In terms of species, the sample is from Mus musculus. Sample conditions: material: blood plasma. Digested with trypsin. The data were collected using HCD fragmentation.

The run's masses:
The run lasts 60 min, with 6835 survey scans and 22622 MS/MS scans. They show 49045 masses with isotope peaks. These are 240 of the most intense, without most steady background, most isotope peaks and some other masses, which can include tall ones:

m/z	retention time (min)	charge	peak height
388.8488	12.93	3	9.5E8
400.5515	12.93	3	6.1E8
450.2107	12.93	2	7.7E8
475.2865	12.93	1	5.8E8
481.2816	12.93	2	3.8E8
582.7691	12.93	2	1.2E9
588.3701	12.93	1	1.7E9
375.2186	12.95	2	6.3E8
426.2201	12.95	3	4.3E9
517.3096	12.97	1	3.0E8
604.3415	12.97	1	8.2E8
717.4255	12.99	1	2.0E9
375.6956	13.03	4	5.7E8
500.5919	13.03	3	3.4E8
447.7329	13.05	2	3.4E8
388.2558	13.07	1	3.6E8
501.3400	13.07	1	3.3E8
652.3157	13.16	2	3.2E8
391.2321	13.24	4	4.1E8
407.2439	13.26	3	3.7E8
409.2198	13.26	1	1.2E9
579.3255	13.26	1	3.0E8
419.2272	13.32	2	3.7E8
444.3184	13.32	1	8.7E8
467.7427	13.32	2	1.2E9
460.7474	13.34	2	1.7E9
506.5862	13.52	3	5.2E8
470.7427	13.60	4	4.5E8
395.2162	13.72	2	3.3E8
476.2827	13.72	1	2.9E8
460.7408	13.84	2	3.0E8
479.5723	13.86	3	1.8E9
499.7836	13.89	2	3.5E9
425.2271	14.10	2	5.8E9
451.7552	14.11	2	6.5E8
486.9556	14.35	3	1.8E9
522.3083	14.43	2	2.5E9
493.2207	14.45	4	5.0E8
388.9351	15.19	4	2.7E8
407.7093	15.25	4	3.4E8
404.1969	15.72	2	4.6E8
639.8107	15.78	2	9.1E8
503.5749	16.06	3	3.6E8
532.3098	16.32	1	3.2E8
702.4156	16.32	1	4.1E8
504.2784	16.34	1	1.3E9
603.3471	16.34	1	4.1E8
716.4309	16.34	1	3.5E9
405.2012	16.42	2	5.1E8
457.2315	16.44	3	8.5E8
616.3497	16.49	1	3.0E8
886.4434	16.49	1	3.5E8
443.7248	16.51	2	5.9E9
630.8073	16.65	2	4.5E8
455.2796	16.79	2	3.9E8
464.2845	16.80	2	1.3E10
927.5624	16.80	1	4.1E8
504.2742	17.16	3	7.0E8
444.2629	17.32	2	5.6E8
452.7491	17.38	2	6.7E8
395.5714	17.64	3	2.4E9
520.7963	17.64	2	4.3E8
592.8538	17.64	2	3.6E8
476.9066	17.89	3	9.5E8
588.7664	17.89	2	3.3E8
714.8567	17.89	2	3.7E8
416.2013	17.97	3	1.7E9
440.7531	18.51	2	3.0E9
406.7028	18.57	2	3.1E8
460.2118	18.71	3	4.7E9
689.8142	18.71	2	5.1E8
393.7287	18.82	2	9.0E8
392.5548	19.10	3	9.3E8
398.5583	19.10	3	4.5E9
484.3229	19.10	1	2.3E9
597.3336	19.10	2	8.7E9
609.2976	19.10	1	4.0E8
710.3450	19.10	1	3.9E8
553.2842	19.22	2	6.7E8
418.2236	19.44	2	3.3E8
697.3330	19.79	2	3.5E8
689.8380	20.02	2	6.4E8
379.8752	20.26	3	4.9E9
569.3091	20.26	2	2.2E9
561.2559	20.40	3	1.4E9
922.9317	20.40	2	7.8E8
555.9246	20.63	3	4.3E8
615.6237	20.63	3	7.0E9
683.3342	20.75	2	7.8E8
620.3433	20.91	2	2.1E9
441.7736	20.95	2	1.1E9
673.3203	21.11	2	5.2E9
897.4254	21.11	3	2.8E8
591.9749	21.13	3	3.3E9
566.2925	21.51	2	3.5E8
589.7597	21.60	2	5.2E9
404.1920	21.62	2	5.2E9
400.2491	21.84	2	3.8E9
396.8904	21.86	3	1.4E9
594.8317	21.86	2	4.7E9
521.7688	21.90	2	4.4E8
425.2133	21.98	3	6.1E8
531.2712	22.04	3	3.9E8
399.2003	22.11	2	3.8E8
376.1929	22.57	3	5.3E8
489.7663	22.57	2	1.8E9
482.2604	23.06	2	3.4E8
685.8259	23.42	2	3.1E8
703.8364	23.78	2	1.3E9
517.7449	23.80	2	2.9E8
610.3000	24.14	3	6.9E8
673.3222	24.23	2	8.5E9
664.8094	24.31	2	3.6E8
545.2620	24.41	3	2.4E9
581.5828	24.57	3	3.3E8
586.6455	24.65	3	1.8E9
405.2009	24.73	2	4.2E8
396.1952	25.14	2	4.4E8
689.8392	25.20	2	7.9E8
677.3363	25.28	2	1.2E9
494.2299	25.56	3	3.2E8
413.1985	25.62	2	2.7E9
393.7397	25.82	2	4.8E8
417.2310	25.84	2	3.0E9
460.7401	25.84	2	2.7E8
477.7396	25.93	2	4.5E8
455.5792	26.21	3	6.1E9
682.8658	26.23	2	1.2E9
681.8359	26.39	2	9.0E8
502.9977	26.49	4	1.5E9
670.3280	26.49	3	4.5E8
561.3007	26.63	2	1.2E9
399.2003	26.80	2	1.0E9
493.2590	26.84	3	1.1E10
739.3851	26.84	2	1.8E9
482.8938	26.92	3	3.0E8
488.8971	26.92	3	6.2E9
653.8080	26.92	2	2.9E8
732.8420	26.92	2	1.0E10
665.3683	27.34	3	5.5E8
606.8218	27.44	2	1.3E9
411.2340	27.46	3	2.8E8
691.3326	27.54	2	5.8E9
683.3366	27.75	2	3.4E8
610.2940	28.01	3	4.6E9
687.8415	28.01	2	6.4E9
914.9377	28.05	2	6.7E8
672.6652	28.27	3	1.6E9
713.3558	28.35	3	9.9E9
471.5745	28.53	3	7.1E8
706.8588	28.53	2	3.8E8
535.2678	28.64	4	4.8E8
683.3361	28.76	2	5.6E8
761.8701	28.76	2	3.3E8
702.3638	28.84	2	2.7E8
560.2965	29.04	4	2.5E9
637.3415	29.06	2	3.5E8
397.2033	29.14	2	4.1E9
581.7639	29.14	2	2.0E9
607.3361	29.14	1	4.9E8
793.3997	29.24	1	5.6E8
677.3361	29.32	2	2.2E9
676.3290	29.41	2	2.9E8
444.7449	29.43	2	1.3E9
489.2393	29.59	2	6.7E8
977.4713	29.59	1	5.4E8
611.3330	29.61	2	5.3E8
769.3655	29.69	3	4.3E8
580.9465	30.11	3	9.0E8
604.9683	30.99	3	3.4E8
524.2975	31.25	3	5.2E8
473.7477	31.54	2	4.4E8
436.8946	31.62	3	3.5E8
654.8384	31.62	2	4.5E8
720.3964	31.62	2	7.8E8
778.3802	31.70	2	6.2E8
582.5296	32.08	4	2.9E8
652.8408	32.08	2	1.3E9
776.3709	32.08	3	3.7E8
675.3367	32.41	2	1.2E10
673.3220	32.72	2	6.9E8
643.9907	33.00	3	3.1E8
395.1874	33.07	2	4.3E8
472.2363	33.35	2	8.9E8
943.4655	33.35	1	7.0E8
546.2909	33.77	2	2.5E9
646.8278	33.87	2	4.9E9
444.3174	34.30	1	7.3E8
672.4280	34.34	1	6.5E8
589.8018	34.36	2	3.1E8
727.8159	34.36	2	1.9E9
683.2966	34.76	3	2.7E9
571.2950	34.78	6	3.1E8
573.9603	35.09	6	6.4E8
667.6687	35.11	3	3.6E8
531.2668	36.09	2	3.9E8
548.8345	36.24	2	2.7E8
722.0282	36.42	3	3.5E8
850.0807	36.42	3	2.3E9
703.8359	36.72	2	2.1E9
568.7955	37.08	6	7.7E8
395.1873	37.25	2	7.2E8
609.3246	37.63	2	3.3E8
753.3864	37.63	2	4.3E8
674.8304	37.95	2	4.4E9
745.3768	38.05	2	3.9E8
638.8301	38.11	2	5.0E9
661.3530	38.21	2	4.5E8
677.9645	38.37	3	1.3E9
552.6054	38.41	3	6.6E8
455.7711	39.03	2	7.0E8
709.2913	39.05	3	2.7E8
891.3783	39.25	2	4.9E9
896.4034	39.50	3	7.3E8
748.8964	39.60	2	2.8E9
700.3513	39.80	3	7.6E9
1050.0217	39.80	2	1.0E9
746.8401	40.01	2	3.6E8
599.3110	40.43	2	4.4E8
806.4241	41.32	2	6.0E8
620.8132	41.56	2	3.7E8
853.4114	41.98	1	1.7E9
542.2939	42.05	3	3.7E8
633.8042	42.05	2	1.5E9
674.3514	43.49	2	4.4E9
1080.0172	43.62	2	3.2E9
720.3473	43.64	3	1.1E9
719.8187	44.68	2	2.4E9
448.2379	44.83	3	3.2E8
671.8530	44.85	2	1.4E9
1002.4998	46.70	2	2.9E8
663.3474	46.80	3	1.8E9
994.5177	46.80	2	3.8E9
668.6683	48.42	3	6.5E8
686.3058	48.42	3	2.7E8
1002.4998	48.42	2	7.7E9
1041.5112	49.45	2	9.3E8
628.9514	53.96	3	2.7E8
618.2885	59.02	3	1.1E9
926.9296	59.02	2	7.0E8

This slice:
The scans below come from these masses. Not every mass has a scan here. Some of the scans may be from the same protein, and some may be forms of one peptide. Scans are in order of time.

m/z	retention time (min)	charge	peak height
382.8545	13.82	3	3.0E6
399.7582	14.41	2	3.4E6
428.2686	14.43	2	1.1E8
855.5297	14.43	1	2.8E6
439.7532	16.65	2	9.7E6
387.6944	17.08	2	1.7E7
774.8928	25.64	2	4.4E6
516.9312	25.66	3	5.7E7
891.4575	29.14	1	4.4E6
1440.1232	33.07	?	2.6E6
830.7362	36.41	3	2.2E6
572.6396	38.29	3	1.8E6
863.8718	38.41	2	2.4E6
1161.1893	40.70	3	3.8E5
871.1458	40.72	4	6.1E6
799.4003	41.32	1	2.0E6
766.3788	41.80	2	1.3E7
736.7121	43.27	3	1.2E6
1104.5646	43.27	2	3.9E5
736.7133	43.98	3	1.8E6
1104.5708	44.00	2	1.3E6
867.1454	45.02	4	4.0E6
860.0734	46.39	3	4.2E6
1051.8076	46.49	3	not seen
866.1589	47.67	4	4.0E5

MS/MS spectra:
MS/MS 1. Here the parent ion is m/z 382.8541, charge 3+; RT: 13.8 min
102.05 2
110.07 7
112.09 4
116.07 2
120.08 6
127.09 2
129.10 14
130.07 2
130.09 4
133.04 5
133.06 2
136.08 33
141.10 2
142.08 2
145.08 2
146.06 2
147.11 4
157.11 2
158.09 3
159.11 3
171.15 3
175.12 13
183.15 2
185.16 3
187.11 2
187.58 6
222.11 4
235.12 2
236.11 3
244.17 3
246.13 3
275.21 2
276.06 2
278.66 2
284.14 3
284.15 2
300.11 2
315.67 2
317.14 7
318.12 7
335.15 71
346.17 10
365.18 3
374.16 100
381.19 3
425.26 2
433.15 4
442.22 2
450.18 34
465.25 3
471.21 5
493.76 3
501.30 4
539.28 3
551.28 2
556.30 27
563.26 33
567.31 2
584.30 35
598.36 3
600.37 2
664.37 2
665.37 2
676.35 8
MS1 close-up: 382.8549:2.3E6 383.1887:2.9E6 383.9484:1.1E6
Top candidate: RC[Carbamidomethyl]GPLLDC[Carbamidomethyl]R
Certainty: 99%
Source protein: Hepatocyte growth factor-like protein (Mst1, P26928)
Peak labels:
imm(R-NH3) 112.09
imm(C(cam)) 133.04
y(1)-H2O 157.11
y(1)-NH3 158.09
y(1) 175.12
b(3) 2+ 187.58
b(4) 2+ 236.11
int(DC[Carbamidomethyl]) 276.06
b(5)-NH3 2+ 284.14
b(2)-NH3 300.11
b(2) 317.14
y(2)-NH3 318.12
y(2) 335.15
a(3) 346.17
b(3) 374.16
y(3)-NH3 433.15
y(3) 450.18
b(4) 471.21
a(5) 556.30
y(4) 563.26
b(5) 584.30
y(5) 676.35

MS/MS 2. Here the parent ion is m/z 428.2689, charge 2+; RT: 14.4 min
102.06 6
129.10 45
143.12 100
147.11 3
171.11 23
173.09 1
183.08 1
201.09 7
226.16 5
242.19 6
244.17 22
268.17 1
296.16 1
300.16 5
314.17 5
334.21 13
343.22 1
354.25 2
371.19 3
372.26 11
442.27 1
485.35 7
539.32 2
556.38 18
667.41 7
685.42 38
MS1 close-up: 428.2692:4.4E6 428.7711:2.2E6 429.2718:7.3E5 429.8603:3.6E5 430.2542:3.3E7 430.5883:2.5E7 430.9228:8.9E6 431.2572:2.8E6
Top candidate: GIEAIKPK
Certainty: 99%
Source protein: Complement factor H (Cfh, P06909)
Peak labels:
imm(E) 102.06
y(1)-H2O 129.10
a(2) 143.12
y(1) 147.11
b(2) 171.11
int(EA-CO) 173.09
int(EA-H2O) 183.08
int(EA) 201.09
y(2)-H2O 226.16
int(IK) 242.19
y(2) 244.17
int(IEA-H2O) 296.16
b(3) 300.16
int(IEA) 314.17
y(6)-H2O 2+ 334.21
y(6) 2+ 343.22
y(3)-H2O 354.25
b(4) 371.19
y(3) 372.26
int(EAIK) 442.27
y(4) 485.35
y(5) 556.38
y(6)-H2O 667.41
y(6) 685.42

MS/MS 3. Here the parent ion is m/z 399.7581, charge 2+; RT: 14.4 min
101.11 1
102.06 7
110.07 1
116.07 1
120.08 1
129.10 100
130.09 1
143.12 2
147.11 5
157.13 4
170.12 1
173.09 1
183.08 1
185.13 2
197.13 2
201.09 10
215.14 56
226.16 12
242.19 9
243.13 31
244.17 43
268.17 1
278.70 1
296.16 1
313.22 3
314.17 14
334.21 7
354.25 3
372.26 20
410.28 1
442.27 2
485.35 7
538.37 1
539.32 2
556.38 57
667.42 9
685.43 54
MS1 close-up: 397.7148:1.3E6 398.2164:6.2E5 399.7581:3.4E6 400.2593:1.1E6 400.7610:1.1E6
Against scan 2, this peptide measures about 57.02 Da lighter. The two peak together, so the shorter may have broken off the longer in the ion source. Shared peaks include scan 2's y(1), y(2), y(3), y(4), y(5) and y(6). Moved by the same mass: that scan's b(3) to 243.13 (b(2) here), b(4) to 314.17 (b(3) here).
Top candidate: IEAIKPK
Certainty: 99%
Source protein: Complement factor H (Cfh, P06909)
Peak labels:
imm(K) 101.11
imm(E) 102.06
y(1)-H2O 129.10
y(1)-NH3 130.09
y(1) 147.11
int(AI-CO) 157.13
int(EA-CO) 173.09
int(EA-H2O) 183.08
int(AI) 185.13
int(EA) 201.09
a(2) 215.14
y(2)-H2O 226.16
int(IK) 242.19
b(2) 243.13
y(2) 244.17
y(5) 2+ 278.70
b(3)-H2O 296.16
int(AIK) 313.22
b(3) 314.17
y(6)-H2O 2+ 334.21
y(3)-H2O 354.25
y(3) 372.26
int(AIKP) 410.28
int(EAIK) 442.27
y(4) 485.35
y(5) 556.38
y(6)-H2O 667.42
y(6) 685.43

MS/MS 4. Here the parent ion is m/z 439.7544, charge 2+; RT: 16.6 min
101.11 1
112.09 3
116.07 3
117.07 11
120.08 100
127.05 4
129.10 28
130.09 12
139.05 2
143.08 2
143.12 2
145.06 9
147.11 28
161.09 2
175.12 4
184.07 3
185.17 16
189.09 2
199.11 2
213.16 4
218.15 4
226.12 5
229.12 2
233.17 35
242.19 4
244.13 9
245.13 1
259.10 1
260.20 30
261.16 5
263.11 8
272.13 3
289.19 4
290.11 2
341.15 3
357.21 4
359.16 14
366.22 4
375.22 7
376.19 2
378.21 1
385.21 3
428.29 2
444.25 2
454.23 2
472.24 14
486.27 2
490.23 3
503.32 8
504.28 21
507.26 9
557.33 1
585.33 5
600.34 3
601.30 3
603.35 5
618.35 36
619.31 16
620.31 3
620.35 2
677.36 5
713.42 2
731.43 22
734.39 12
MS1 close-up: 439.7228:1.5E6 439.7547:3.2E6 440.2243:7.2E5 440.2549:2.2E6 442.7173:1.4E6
Top candidate: FLDKDLK
Certainty: 99%
Source protein: Hepatocyte growth factor-like protein (Mst1, P26928)
Peak labels:
imm(K) 101.11
imm(F) 120.08
y(1)-H2O 129.10
y(1)-NH3 130.09
y(1) 147.11
int(LD) 229.12
a(2) 233.17
y(2)-H2O 242.19
b(4)-NH3 2+ 244.13
y(2) 260.20
b(2) 261.16
y(3)-H2O 357.21
int(DKD) 359.16
y(6) 2+ 366.22
y(3) 375.22
b(3) 376.19
int(LDKD) 472.24
b(4)-H2O 486.27
y(4) 503.32
b(4) 504.28
y(5)-H2O 600.34
b(5)-H2O 601.30
y(5) 618.35
b(5) 619.31
y(6)-H2O 713.42
y(6) 731.43

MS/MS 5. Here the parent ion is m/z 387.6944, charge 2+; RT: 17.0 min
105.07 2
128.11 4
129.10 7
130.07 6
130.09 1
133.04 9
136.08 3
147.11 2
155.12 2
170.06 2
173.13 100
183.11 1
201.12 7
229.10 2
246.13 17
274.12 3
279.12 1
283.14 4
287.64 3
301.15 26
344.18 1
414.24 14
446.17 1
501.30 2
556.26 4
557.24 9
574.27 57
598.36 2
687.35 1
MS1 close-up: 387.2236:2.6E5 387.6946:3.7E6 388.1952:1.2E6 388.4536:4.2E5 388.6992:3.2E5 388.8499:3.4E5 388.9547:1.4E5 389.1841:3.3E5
Top candidate: SIC[Carbamidomethyl]IN[Ammonia-loss]GK
Certainty: 75%
Alternatives: something else [25%]
Source protein: Complement factor H (Cfh, P06909), if the peptide is right
Peak labels:
y(1)-H2O 129.10
y(1)-NH3 130.09
imm(C(cam)) 133.04
y(1) 147.11
a(2) 173.13
b(2)-H2O 183.11
b(2) 201.12
int(IC[Carbamidomethyl]-CO) 246.13
int(IC[Carbamidomethyl]) 274.12
y(5)-NH3 2+ 279.12
y(3)-H2O 283.14
y(5) 2+ 287.64
y(3) 301.15
y(6) 2+ 344.18
y(4) 414.24
y(5)-NH3 557.24
y(5) 574.27
y(6) 687.35

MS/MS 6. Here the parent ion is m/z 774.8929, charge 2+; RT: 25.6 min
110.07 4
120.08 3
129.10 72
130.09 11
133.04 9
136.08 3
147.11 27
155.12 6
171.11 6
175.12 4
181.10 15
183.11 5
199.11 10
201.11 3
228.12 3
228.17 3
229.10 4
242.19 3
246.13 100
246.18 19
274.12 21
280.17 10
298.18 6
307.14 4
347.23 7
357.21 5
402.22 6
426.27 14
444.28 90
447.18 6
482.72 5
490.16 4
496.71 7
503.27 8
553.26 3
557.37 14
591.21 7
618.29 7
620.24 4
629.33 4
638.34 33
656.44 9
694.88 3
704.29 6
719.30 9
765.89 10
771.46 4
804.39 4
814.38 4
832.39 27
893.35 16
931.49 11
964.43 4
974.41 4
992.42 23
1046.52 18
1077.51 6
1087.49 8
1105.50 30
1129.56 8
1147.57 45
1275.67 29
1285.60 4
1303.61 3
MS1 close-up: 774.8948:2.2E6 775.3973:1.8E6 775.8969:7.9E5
Top candidate: C[Carbamidomethyl]IKTDC[Carbamidomethyl]DVLPTVK
Certainty: 99%
Source protein: Complement factor H (Cfh, P06909)
Peak labels:
y(1)-H2O 129.10
y(1)-NH3 130.09
a(1) 133.04
y(1) 147.11
int(PT-CO) 171.11
int(PT-H2O) 181.10
int(PT) 199.11
y(2)-H2O 228.17
int(IK) 242.19
a(2) 246.13
y(2) 246.18
b(2) 274.12
int(PTV-H2O) 280.17
int(PTV) 298.18
y(3) 347.23
b(3) 402.22
y(4)-H2O 426.27
y(4) 444.28
b(7) 2+ 447.18
int(DC[Carbamidomethyl]DV) 490.16
b(8) 2+ 496.71
b(4) 503.27
b(9) 2+ 553.26
y(5) 557.37
b(5) 618.29
y(11)-H2O 2+ 629.33
y(11) 2+ 638.34
y(6) 656.44
y(12) 2+ 694.88
precursor-H2O 2+ 765.89
y(7) 771.46
b(7) 893.35
y(8) 931.49
a(8) 964.43
b(8)-H2O 974.41
b(8) 992.42
y(9) 1046.52
a(9) 1077.51
b(9)-H2O 1087.49
b(9) 1105.50
y(10)-H2O 1129.56
y(10) 1147.57
y(11) 1275.67
b(11)-H2O 1285.60
b(11) 1303.61

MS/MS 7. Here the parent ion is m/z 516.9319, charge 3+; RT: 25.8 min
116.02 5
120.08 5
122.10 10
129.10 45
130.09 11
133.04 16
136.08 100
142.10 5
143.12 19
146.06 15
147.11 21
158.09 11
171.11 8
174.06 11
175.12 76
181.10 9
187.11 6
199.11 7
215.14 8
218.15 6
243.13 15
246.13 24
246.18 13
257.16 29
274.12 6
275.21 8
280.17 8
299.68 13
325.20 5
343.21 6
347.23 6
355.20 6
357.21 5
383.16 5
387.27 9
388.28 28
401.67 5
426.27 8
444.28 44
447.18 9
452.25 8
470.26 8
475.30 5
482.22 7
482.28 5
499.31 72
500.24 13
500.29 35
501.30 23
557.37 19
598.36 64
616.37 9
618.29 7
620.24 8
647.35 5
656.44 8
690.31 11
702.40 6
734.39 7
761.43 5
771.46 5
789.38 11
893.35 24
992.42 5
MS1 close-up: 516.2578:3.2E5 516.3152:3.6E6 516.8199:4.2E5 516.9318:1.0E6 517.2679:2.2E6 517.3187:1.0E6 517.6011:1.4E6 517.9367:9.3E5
The same neutral mass as scan 6, in a different charge state and at about the same time. The peaks in common include scan 6's b(8), y(1), y(2), y(3), y(4), y(5), y(6) and y(7).
Top candidate: C[Carbamidomethyl]IKTDC[Carbamidomethyl]DVLPTVK
Certainty: 99%
Source protein: Complement factor H (Cfh, P06909)
Peak labels:
y(1)-H2O 129.10
y(1)-NH3 130.09
a(1) 133.04
y(1) 147.11
b(4)-H2O 2+ 243.13
a(2) 246.13
y(2) 246.18
b(2) 274.12
y(3) 347.23
y(4)-H2O 426.27
y(4) 444.28
b(7) 2+ 447.18
y(5) 557.37
b(5) 618.29
y(6) 656.44
y(7) 771.46
b(7) 893.35
b(8) 992.42

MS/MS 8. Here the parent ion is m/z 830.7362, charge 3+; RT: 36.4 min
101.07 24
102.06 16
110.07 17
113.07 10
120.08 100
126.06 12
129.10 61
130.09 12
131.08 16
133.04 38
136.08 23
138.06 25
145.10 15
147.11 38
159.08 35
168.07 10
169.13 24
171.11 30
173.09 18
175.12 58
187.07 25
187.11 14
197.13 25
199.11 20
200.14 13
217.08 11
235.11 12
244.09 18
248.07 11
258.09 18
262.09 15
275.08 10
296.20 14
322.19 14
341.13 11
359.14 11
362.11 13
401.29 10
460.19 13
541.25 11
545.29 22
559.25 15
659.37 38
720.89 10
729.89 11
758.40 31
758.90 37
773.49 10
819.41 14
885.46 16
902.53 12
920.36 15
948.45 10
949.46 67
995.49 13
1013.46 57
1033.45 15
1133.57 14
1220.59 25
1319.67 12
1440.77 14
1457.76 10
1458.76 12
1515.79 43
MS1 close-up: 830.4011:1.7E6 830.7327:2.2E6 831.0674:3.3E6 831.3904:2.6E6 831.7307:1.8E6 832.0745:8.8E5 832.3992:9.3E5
Top candidate: unassigned

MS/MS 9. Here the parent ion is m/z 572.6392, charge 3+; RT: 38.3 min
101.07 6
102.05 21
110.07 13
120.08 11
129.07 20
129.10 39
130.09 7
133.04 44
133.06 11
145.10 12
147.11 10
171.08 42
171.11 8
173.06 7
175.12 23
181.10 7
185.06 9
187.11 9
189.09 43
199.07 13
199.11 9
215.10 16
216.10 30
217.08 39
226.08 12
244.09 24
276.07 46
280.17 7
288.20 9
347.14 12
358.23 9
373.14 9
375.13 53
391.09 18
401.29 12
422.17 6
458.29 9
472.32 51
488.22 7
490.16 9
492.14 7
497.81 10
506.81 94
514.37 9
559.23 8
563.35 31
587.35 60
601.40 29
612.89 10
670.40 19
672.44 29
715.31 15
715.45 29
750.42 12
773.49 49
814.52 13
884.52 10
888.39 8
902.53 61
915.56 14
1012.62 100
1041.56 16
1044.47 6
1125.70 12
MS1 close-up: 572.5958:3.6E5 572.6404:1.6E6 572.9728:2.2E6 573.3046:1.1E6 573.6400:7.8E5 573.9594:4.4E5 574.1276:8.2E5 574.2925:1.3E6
Top candidate: TDC[Carbamidomethyl]DVLPTVKN[Deamidated]AIIR
Certainty: 99%
Source protein: Complement factor H (Cfh, P06909)
Peak labels:
imm(C(cam)) 133.04
int(PT-CO) 171.11
y(1) 175.12
int(PT-H2O) 181.10
int(DV-CO) 187.11
a(2) 189.09
b(2)-H2O 199.07
int(PT) 199.11
int(DV) 215.10
b(2) 217.08
int(DC[Carbamidomethyl]) 276.07
y(2) 288.20
y(6) 2+ 358.23
int(C[Carbamidomethyl]DV) 375.13
int(DC[Carbamidomethyl]D) 391.09
y(3) 401.29
y(8) 2+ 458.29
y(4) 472.32
int(C[Carbamidomethyl]DVL) 488.22
int(DC[Carbamidomethyl]DV) 490.16
b(4) 492.14
y(9)-H2O 2+ 497.81
y(9) 2+ 506.81
y(10) 2+ 563.35
y(5) 587.35
y(11) 2+ 612.89
y(12) 2+ 670.40
y(6) 715.45
y(13) 2+ 750.42
y(7) 814.52
y(8) 915.56
y(9) 1012.62
y(10) 1125.70

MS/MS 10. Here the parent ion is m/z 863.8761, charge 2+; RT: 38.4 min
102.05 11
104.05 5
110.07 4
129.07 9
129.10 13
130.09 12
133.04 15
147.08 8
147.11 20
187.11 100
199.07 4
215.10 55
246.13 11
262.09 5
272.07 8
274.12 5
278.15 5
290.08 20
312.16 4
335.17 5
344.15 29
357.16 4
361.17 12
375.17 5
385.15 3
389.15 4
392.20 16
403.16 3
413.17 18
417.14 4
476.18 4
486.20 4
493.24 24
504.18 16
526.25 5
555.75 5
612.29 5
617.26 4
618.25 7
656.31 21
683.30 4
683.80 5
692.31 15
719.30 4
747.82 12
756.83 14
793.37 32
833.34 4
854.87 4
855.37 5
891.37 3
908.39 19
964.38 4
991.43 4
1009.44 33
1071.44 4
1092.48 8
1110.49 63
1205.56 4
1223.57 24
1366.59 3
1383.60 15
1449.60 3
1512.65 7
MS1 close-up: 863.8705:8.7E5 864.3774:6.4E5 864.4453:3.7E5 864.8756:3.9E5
Top candidate: no peptide assigned

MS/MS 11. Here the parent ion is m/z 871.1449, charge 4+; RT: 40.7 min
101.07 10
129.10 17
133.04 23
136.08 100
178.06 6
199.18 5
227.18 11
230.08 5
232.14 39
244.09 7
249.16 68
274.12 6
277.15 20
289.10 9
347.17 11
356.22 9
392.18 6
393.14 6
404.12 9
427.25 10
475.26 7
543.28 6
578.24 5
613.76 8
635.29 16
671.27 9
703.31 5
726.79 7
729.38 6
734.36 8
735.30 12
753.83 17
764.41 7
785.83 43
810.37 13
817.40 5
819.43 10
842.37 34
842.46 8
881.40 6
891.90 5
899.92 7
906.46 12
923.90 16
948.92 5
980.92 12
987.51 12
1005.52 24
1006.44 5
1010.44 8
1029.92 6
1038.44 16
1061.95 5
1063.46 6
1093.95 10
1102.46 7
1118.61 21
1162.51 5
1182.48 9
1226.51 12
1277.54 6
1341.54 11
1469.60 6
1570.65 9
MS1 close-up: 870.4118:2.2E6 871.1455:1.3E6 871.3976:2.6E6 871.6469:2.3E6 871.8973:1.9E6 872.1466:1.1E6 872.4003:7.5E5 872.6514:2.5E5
Top candidate: YLDGEKLSVLC[Carbamidomethyl]QDNYLTQDSEEM[Oxidation]VC[Carbamidomethyl]KDGR
Certainty: 99%
Source protein: Complement factor H (Cfh, P06909)
Peak labels:
imm(Q) 101.07
imm(C(cam)) 133.04
imm(Y) 136.08
int(DN) 230.08
y(2) 232.14
int(QD) 244.09
a(2) 249.16
int(LC[Carbamidomethyl]) 274.12
b(2) 277.15
int(C[Carbamidomethyl]Q) 289.10
y(3) 347.17
b(3) 392.18
int(DNY) 393.14
int(C[Carbamidomethyl]QD) 404.12
y(4) 475.26
b(5) 578.24
y(10) 2+ 613.76
y(5) 635.29
y(11) 2+ 671.27
y(12)-CH4SO 2+ 703.31
y(12)-NH3 2+ 726.79
y(6) 734.36
y(12) 2+ 735.30
y(13)-CH4SO 2+ 753.83
y(13) 2+ 785.83
y(14)-CH4SO 2+ 810.37
y(7)-CH4SO 817.40
b(7) 819.43
y(14) 2+ 842.37
y(7) 881.40
y(15)-CH4SO 2+ 891.90
b(15) 2+ 899.92
b(8) 906.46
y(15) 2+ 923.90
y(16)-CH4SO 2+ 948.92
y(16) 2+ 980.92
b(9)-H2O 987.51
b(9) 1005.52
y(17)-CH4SO 2+ 1006.44
y(8) 1010.44
y(17)-NH3 2+ 1029.92
y(17) 2+ 1038.44
y(18)-NH3 2+ 1093.95
y(18) 2+ 1102.46
b(10) 1118.61
y(10)-CH4SO 1162.51
y(19) 2+ 1182.48
y(10) 1226.51
y(11)-CH4SO 1277.54
y(11) 1341.54
y(12) 1469.60
y(13) 1570.65

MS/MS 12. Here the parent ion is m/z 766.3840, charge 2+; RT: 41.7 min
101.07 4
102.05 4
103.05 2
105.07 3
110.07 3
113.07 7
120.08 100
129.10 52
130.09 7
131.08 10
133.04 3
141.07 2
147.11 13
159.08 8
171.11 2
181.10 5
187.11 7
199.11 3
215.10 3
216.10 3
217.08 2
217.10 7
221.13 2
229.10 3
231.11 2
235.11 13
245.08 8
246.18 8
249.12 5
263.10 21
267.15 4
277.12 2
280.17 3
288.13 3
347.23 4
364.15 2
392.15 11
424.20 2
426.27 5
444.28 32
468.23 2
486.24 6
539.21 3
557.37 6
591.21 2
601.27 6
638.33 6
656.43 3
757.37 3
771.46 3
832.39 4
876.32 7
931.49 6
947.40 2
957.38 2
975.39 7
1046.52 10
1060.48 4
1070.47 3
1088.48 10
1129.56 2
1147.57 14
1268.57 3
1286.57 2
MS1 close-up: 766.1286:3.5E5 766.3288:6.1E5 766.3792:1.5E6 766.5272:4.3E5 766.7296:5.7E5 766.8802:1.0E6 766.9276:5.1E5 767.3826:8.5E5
Top candidate: C[Pyro-carbamidomethyl]IKTDC[Carbamidomethyl]DVLPTVK
Certainty: 40%
Alternatives: something else [60%]
Source protein: Complement factor H (Cfh, P06909), if the peptide is right
Peak labels:
y(1)-H2O 129.10
y(1)-NH3 130.09
imm(C(cam)) 133.04
y(1) 147.11
a(2) 229.10
y(2) 246.18
y(3) 347.23
y(4)-H2O 426.27
y(4) 444.28
b(4)-H2O 468.23
b(4) 486.24
y(5) 557.37
b(5) 601.27
y(11) 2+ 638.33
y(6) 656.43
precursor-H2O 2+ 757.37
y(7) 771.46
b(7) 876.32
y(8) 931.49
a(8) 947.40
b(8)-H2O 957.38
b(8) 975.39
y(9) 1046.52
a(9) 1060.48
b(9)-H2O 1070.47
b(9) 1088.48
y(10)-H2O 1129.56
y(10) 1147.57
b(11)-H2O 1268.57
b(11) 1286.57

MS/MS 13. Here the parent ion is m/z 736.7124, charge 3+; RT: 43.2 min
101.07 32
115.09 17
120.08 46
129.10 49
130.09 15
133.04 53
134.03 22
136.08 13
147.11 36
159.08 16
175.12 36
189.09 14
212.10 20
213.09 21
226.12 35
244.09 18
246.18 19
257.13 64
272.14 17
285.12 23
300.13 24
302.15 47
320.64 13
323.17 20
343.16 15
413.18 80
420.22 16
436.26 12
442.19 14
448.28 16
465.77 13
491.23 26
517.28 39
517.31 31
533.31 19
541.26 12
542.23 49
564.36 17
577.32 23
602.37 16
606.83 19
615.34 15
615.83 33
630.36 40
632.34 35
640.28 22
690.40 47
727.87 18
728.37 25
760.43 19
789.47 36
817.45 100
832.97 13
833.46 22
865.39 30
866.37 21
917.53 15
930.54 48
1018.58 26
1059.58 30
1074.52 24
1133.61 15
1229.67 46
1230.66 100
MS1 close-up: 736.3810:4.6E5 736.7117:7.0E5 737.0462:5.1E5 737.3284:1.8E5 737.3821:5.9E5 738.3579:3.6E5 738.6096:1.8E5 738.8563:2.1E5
Top candidate: TSC[Carbamidomethyl]PPPPQIPN[Deamidated]TQVIETTVK
Certainty: 95%
Source protein: Complement factor H (Cfh, P06909)
Peak labels:
imm(Q) 101.07
y(1)-H2O 129.10
y(1)-NH3 130.09
imm(C(cam)) 133.04
y(1) 147.11
b(2) 189.09
y(2) 246.18
int(PPQ) 323.17
int(PPPQ) 420.22
int(PPQI) 436.26
int(PN[Deamidated]TQ) 442.19
y(4) 448.28
int(PPPPQ) 517.28
int(PPPQI) 533.31
int(PN[Deamidated]TQV) 541.26
y(5) 577.32
y(11)-H2O 2+ 606.83
y(11) 2+ 615.83
int(PPPPQI) 630.36
b(6) 640.28
y(6) 690.40
y(7) 789.47
y(15) 2+ 833.46
b(8) 865.39
y(8) 917.53
y(9) 1018.58
y(10) 1133.61
y(11) 1230.66

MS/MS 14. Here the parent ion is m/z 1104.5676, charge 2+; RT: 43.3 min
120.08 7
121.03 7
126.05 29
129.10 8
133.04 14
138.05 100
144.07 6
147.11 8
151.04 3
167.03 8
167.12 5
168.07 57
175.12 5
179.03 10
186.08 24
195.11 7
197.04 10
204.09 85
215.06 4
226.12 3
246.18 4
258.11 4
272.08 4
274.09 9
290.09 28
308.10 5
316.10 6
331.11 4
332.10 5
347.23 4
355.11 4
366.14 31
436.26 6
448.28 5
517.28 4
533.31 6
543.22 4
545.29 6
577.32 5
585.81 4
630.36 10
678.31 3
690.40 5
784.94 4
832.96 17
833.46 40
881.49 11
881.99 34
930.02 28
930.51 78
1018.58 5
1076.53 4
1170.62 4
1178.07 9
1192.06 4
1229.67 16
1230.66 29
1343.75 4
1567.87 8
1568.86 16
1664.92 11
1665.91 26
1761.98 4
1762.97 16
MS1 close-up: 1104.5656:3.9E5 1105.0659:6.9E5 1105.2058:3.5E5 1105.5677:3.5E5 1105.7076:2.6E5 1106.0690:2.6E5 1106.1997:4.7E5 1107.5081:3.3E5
The same neutral mass as scan 13, at another charge and at about the same time. Shared peaks include scan 13's y(1), y(2), y(4), y(5), y(6), y(9), y(11) and y(15) 2+.
Top candidate: TSC[Carbamidomethyl]PPPPQIPN[Deamidated]TQVIETTVK
Certainty: 95%
Source protein: Complement factor H (Cfh, P06909)
Peak labels:
y(1)-H2O 129.10
imm(C(cam)) 133.04
y(1) 147.11
y(2) 246.18
b(3)-H2O 331.11
y(3) 347.23
int(PPQI) 436.26
y(4) 448.28
int(PPPPQ) 517.28
int(PPPQI) 533.31
b(5) 543.22
y(5) 577.32
int(PPPPQI) 630.36
y(6) 690.40
y(14) 2+ 784.94
y(15) 2+ 833.46
y(16) 2+ 881.99
y(17) 2+ 930.51
y(9) 1018.58
y(11) 1230.66
y(12) 1343.75
y(14) 1568.86
y(15) 1665.91
y(16) 1762.97

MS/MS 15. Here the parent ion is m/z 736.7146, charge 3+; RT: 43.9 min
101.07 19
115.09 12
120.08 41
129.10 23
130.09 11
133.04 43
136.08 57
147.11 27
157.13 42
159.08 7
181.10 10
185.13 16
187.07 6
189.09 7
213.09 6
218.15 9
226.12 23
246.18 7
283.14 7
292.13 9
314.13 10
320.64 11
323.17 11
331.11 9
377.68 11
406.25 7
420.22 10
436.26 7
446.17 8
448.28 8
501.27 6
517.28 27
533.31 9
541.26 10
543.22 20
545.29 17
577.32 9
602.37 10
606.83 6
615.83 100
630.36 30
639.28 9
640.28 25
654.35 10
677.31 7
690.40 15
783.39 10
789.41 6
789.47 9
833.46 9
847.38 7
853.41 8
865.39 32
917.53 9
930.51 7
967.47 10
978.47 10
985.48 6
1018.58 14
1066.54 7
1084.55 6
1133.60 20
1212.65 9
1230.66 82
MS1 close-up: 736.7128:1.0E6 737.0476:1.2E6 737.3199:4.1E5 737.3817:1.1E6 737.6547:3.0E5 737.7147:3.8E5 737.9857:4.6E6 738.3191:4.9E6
The same neutral mass as scan 14, at another charge. The peaks in common include that scan's y(2), y(4), y(5), y(6), y(9), y(11), y(15) 2+ and y(17) 2+.
Top candidate: TSC[Carbamidomethyl]PPPPQIPN[Deamidated]TQVIETTVK
Certainty: 99%
Source protein: Complement factor H (Cfh, P06909)
Peak labels:
imm(Q) 101.07
y(1)-H2O 129.10
y(1)-NH3 130.09
imm(C(cam)) 133.04
y(1) 147.11
b(2) 189.09
int(PN[Deamidated]) 213.09
int(PQ) 226.12
y(2) 246.18
int(PN[Deamidated]T) 314.13
int(PPQ) 323.17
b(3)-H2O 331.11
int(PPPQ) 420.22
int(PPQI) 436.26
b(4) 446.17
y(4) 448.28
int(PPPPQ) 517.28
int(PPPQI) 533.31
int(PN[Deamidated]TQV) 541.26
b(5) 543.22
y(5) 577.32
y(11)-H2O 2+ 606.83
y(11) 2+ 615.83
int(PPPPQI) 630.36
b(6) 640.28
int(PN[Deamidated]TQVI) 654.35
y(6) 690.40
y(7) 789.47
y(15) 2+ 833.46
b(8)-H2O 847.38
b(8) 865.39
y(8) 917.53
y(17) 2+ 930.51
b(9) 978.47
y(9) 1018.58
y(10) 1133.60
y(11)-H2O 1212.65
y(11) 1230.66

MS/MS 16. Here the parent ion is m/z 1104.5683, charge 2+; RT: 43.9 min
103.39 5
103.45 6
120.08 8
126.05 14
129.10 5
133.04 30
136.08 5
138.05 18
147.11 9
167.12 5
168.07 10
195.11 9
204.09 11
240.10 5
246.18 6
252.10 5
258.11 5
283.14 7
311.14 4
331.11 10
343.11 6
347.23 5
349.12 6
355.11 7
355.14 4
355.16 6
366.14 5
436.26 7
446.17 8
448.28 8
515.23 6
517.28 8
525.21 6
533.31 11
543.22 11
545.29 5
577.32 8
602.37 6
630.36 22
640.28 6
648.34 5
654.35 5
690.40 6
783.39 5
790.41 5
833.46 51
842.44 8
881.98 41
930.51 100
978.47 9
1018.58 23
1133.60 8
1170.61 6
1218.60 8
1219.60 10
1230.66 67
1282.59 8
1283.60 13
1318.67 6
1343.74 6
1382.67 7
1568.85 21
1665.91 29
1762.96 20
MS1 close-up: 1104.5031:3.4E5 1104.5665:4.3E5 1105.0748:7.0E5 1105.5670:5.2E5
The same neutral mass as scan 15, in a different charge state and at about the same time. The peaks in common include that scan's y(4), y(5), y(6), y(9), y(10), y(11), y(15) 2+ and y(17) 2+.
Top candidate: TSC[Carbamidomethyl]PPPPQIPN[Deamidated]TQVIETTVK
Certainty: 99%
Source protein: Complement factor H (Cfh, P06909)
Peak labels:
y(1)-H2O 129.10
imm(C(cam)) 133.04
y(1) 147.11
int(PP-CO) 167.12
int(PP) 195.11
y(2) 246.18
b(3)-H2O 331.11
y(3) 347.23
b(3) 349.12
int(C[Carbamidomethyl]PP) 355.14
int(PPQI) 436.26
b(4) 446.17
y(4) 448.28
a(5) 515.23
int(PPPPQ) 517.28
b(5)-H2O 525.21
int(PPPQI) 533.31
b(5) 543.22
y(5) 577.32
int(PPPPQI) 630.36
b(6) 640.28
int(PPQIPN[Deamidated]) 648.34
int(PN[Deamidated]TQVI) 654.35
y(6) 690.40
y(15) 2+ 833.46
y(16) 2+ 881.98
y(17) 2+ 930.51
b(9) 978.47
y(9) 1018.58
y(10) 1133.60
y(11) 1230.66
y(12) 1343.74
y(14) 1568.85
y(15) 1665.91
y(16) 1762.96

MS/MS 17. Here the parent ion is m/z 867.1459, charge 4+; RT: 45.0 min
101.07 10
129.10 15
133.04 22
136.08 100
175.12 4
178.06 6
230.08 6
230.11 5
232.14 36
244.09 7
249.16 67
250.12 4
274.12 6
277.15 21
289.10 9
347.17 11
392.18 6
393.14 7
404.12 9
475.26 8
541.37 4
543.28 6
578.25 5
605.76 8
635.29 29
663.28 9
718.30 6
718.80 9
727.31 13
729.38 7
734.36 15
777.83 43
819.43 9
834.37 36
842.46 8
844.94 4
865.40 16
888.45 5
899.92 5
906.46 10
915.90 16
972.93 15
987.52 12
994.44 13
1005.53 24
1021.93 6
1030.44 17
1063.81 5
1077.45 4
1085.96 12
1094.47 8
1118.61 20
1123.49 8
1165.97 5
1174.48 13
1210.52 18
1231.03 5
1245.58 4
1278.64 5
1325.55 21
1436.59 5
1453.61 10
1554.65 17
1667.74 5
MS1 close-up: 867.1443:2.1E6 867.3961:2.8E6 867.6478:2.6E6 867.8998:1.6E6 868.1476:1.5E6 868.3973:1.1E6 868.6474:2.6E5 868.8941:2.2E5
Compared with scan 11, the neutral mass is about 16.00 Da lighter. Recurring here: that scan's b(9), b(10), b(15) 2+, y(2), y(3), y(4), y(5) and y(6). Shifted by that mass, divided by the ion's charge: scan 11's y(7) to 865.40, y(8) to 994.44, y(10) to 1210.52, y(10) 2+ to 605.76, y(11) to 1325.55.
Top candidate: YLDGEKLSVLC[Carbamidomethyl]QDNYLTQDSEEMVC[Carbamidomethyl]KDGR
Certainty: 99%
Source protein: Complement factor H (Cfh, P06909)
Peak labels:
imm(Q) 101.07
imm(C(cam)) 133.04
imm(Y) 136.08
y(1) 175.12
int(DN) 230.08
int(TQ) 230.11
y(2) 232.14
int(QD) 244.09
a(2) 249.16
int(LC[Carbamidomethyl]) 274.12
b(2) 277.15
int(C[Carbamidomethyl]Q) 289.10
y(3) 347.17
b(3) 392.18
int(DNY) 393.14
int(C[Carbamidomethyl]QD) 404.12
y(4) 475.26
b(5) 578.25
y(10) 2+ 605.76
y(5) 635.29
y(11) 2+ 663.28
y(12)-H2O 2+ 718.30
y(12)-NH3 2+ 718.80
y(12) 2+ 727.31
y(6) 734.36
y(13) 2+ 777.83
b(7) 819.43
y(14) 2+ 834.37
y(7) 865.40
b(8)-H2O 888.45
b(15) 2+ 899.92
b(8) 906.46
y(15) 2+ 915.90
y(16) 2+ 972.93
b(9)-H2O 987.52
y(8) 994.44
b(9) 1005.53
y(17)-NH3 2+ 1021.93
y(17) 2+ 1030.44
y(27) 3+ 1063.81
y(18)-NH3 2+ 1085.96
y(18) 2+ 1094.47
b(10) 1118.61
y(9) 1123.49
y(19)-NH3 2+ 1165.97
y(19) 2+ 1174.48
y(10) 1210.52
y(20) 2+ 1231.03
b(11) 1278.64
y(11) 1325.55
y(12)-NH3 1436.59
y(12) 1453.61
y(13) 1554.65
y(14) 1667.74

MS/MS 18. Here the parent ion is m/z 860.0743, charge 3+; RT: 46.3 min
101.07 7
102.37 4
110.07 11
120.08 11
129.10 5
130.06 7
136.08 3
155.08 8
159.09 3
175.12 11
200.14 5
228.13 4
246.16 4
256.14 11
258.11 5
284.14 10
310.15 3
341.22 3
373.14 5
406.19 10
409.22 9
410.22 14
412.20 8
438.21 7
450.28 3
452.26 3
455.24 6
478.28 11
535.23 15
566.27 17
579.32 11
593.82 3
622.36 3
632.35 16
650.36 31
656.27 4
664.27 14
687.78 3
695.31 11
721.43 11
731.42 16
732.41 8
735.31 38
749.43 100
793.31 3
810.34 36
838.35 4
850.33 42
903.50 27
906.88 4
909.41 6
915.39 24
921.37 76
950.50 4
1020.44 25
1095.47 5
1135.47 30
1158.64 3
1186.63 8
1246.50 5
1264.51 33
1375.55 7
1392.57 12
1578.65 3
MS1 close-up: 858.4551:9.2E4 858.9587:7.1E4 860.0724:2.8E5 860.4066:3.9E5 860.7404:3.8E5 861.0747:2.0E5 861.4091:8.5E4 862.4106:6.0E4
Top candidate: NLLHTAVPGPWQEDVADAEEC[Carbamidomethyl]AR
Certainty: 99%
Source protein: Hepatocyte growth factor-like protein (Mst1, P26928)
Peak labels:
imm(Q) 101.07
imm(H) 110.07
int(PG) 155.08
imm(W) 159.09
y(1) 175.12
a(2) 200.14
b(2) 228.13
y(2) 246.16
int(PW-CO) 256.14
int(QE) 258.11
int(PW) 284.14
int(HTA) 310.15
b(3) 341.22
int(QED) 373.14
y(3) 406.19
int(HTAV) 409.22
int(PWQ) 412.20
int(PGPW) 438.21
a(4) 450.28
b(9) 2+ 452.26
b(4) 478.28
y(4) 535.23
int(PGPWQ) 566.27
b(5) 579.32
b(11) 2+ 593.82
a(6) 622.36
b(6)-H2O 632.35
b(6) 650.36
int(PWQED) 656.27
y(5) 664.27
y(12)-H2O 2+ 687.78
int(PGPWQE) 695.31
a(7) 721.43
b(7)-H2O 731.42
b(7)-NH3 732.41
y(6) 735.31
b(7) 749.43
y(14) 2+ 838.35
y(7) 850.33
b(9) 903.50
y(16)-NH3 2+ 906.88
y(16) 2+ 915.39
y(8) 921.37
y(9) 1020.44
y(10) 1135.47
a(11) 1158.64
b(11) 1186.63
y(11)-H2O 1246.50
y(11) 1264.51
y(12)-NH3 1375.55
y(12) 1392.57
y(13) 1578.65

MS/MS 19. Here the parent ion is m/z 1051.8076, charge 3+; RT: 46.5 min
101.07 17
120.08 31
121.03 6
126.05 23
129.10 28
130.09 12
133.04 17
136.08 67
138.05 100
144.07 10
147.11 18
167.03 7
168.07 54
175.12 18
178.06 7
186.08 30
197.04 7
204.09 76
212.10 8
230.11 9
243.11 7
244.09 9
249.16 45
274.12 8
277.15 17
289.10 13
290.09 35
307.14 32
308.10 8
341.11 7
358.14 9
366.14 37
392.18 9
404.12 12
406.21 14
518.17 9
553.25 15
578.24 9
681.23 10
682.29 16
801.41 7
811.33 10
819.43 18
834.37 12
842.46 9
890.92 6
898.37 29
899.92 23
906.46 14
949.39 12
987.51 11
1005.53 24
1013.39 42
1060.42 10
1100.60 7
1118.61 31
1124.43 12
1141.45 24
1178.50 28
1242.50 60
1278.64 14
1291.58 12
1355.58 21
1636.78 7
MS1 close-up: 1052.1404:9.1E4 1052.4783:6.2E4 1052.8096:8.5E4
Relative to scan 11, this peptide measures about 328.15 Da lighter. The peaks in common include scan 11's b(2), b(3), b(5), b(7), b(8), b(9), b(10) and b(15) 2+. Moved by the same mass: scan 11's y(4) to 147.11 (y(1) here), y(5) to 307.14 (y(2) here), y(6) to 406.21 (y(3) here), y(7) to 553.25 (y(4) here), y(8) to 682.29 (y(5) here).
Top candidate: YLDGEKLSVLC[Carbamidomethyl]QDNYLTQDSEEM[Oxidation]VC[Carbamidomethyl]K
Certainty: 99%
Source protein: Complement factor H (Cfh, P06909)
Peak labels:
imm(Q) 101.07
y(1)-H2O 129.10
y(1)-NH3 130.09
imm(C(cam)) 133.04
imm(Y) 136.08
y(1) 147.11
int(TQ-H2O) 212.10
int(TQ) 230.11
int(QD) 244.09
a(2) 249.16
int(LC[Carbamidomethyl]) 274.12
b(2) 277.15
int(C[Carbamidomethyl]Q) 289.10
y(2) 307.14
int(QDN) 358.14
b(3) 392.18
int(C[Carbamidomethyl]QD) 404.12
y(3) 406.21
int(C[Carbamidomethyl]QDN) 518.17
y(4) 553.25
b(5) 578.24
y(5) 682.29
b(7)-H2O 801.41
y(6) 811.33
b(7) 819.43
y(7)-CH4SO 834.37
b(15)-H2O 2+ 890.92
y(7) 898.37
b(15) 2+ 899.92
b(8) 906.46
y(8)-CH4SO 949.39
b(9)-H2O 987.51
b(9) 1005.53
y(8) 1013.39
b(10)-H2O 1100.60
b(10) 1118.61
y(9)-NH3 1124.43
y(9) 1141.45
y(10)-CH4SO 1178.50
y(10) 1242.50
b(11) 1278.64
y(11)-CH4SO 1291.58
y(11) 1355.58

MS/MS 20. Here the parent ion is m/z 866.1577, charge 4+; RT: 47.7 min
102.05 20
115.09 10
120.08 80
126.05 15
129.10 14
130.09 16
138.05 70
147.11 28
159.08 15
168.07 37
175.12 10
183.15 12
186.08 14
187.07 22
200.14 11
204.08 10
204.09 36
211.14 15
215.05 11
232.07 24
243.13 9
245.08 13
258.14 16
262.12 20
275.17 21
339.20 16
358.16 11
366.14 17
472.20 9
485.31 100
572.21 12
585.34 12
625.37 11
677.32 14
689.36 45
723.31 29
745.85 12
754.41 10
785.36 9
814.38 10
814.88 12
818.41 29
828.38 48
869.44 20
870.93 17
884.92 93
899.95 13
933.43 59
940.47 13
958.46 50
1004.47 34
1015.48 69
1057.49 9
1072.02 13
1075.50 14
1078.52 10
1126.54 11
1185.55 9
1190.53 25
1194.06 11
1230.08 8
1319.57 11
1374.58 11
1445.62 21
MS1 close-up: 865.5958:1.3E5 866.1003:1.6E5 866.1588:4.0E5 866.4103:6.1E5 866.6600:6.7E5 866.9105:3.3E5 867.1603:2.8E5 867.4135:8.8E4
Top candidate: AC[Carbamidomethyl]DGSVGPEQHHVAPLIFNLEDAADEGM[Oxidation]PLQK
Certainty: 99%
Source protein: Arylsulfatase G (Arsg, Q3TYD4)
Peak labels:
imm(E) 102.05
imm(F) 120.08
y(1)-H2O 129.10
y(1)-NH3 130.09
y(1) 147.11
int(DA-CO) 159.08
int(PL-CO) 183.15
int(DA) 187.07
a(2) 204.08
int(PL) 211.14
b(2) 232.07
int(LE) 243.13
int(ED) 245.08
y(2)-NH3 258.14
int(FN) 262.12
y(2) 275.17
int(PLQ) 339.20
int(LED) 358.16
int(NLED) 472.20
y(4) 485.31
b(6)-H2O 572.21
int(PLIFN) 585.34
y(6)-CH4SO 625.37
b(19) 3+ 677.32
y(6) 689.36
b(14) 2+ 723.31
y(7)-CH4SO 754.41
y(7) 818.41
b(16) 2+ 828.38
y(8)-CH4SO 869.44
b(17) 2+ 884.92
y(8) 933.43
y(9)-CH4SO 940.47
b(18) 2+ 958.46
y(9) 1004.47
b(19) 2+ 1015.48
y(10)-H2O 1057.49
b(20) 2+ 1072.02
y(10) 1075.50
y(11)-CH4SO 1126.54
b(22)-NH3 2+ 1185.55
y(11) 1190.53
b(22) 2+ 1194.06
y(12) 1319.57
b(13) 1374.58
b(14) 1445.62

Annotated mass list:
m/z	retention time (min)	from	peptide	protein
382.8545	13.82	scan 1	RC[Carbamidomethyl]GPLLDC[Carbamidomethyl]R	Mst1
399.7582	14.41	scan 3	IEAIKPK	Cfh
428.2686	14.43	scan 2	GIEAIKPK	Cfh
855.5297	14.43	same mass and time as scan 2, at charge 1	GIEAIKPK	Cfh
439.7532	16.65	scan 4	FLDKDLK	Mst1
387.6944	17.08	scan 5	SIC[Carbamidomethyl]IN[Ammonia-loss]GK (uncertain)	Cfh, if the peptide is right
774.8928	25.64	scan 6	C[Carbamidomethyl]IKTDC[Carbamidomethyl]DVLPTVK	Cfh
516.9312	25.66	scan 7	C[Carbamidomethyl]IKTDC[Carbamidomethyl]DVLPTVK	Cfh
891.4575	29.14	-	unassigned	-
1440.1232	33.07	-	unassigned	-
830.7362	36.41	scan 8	unassigned	-
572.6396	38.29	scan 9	TDC[Carbamidomethyl]DVLPTVKN[Deamidated]AIIR	Cfh
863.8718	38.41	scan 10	unassigned	-
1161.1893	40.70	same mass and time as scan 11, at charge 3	YLDGEKLSVLC[Carbamidomethyl]QDNYLTQDSEEM[Oxidation]VC[Carbamidomethyl]KDGR	Cfh
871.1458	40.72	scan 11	YLDGEKLSVLC[Carbamidomethyl]QDNYLTQDSEEM[Oxidation]VC[Carbamidomethyl]KDGR	Cfh
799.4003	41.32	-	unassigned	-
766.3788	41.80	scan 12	C[Pyro-carbamidomethyl]IKTDC[Carbamidomethyl]DVLPTVK (only a guess)	Cfh, if the peptide is right
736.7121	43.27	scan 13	TSC[Carbamidomethyl]PPPPQIPN[Deamidated]TQVIETTVK	Cfh
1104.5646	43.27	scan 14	TSC[Carbamidomethyl]PPPPQIPN[Deamidated]TQVIETTVK	Cfh
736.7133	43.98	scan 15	TSC[Carbamidomethyl]PPPPQIPN[Deamidated]TQVIETTVK	Cfh
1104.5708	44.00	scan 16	TSC[Carbamidomethyl]PPPPQIPN[Deamidated]TQVIETTVK	Cfh
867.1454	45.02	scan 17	YLDGEKLSVLC[Carbamidomethyl]QDNYLTQDSEEMVC[Carbamidomethyl]KDGR	Cfh
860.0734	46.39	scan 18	NLLHTAVPGPWQEDVADAEEC[Carbamidomethyl]AR	Mst1
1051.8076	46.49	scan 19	YLDGEKLSVLC[Carbamidomethyl]QDNYLTQDSEEM[Oxidation]VC[Carbamidomethyl]K	Cfh
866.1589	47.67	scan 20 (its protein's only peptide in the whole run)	AC[Carbamidomethyl]DGSVGPEQHHVAPLIFNLEDAADEGM[Oxidation]PLQK	Arsg (rests on one peptide)

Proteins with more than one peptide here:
- Scans 1, 4 and 18: 3 peptides of Hepatocyte growth factor-like protein (Mst1, P26928). These scans cover residues 36-67 and 230-236 of its 716 residues.
- Scans 2, 3, 6, 7, 9, 11, 13, 14, 15, 16, 17 and 19: 7 peptides of Complement factor H (Cfh, P06909). These scans cover residues 759-766, 806-854 and 989-1006 of its 1234 residues. Scans 5 and 12 may belong here too.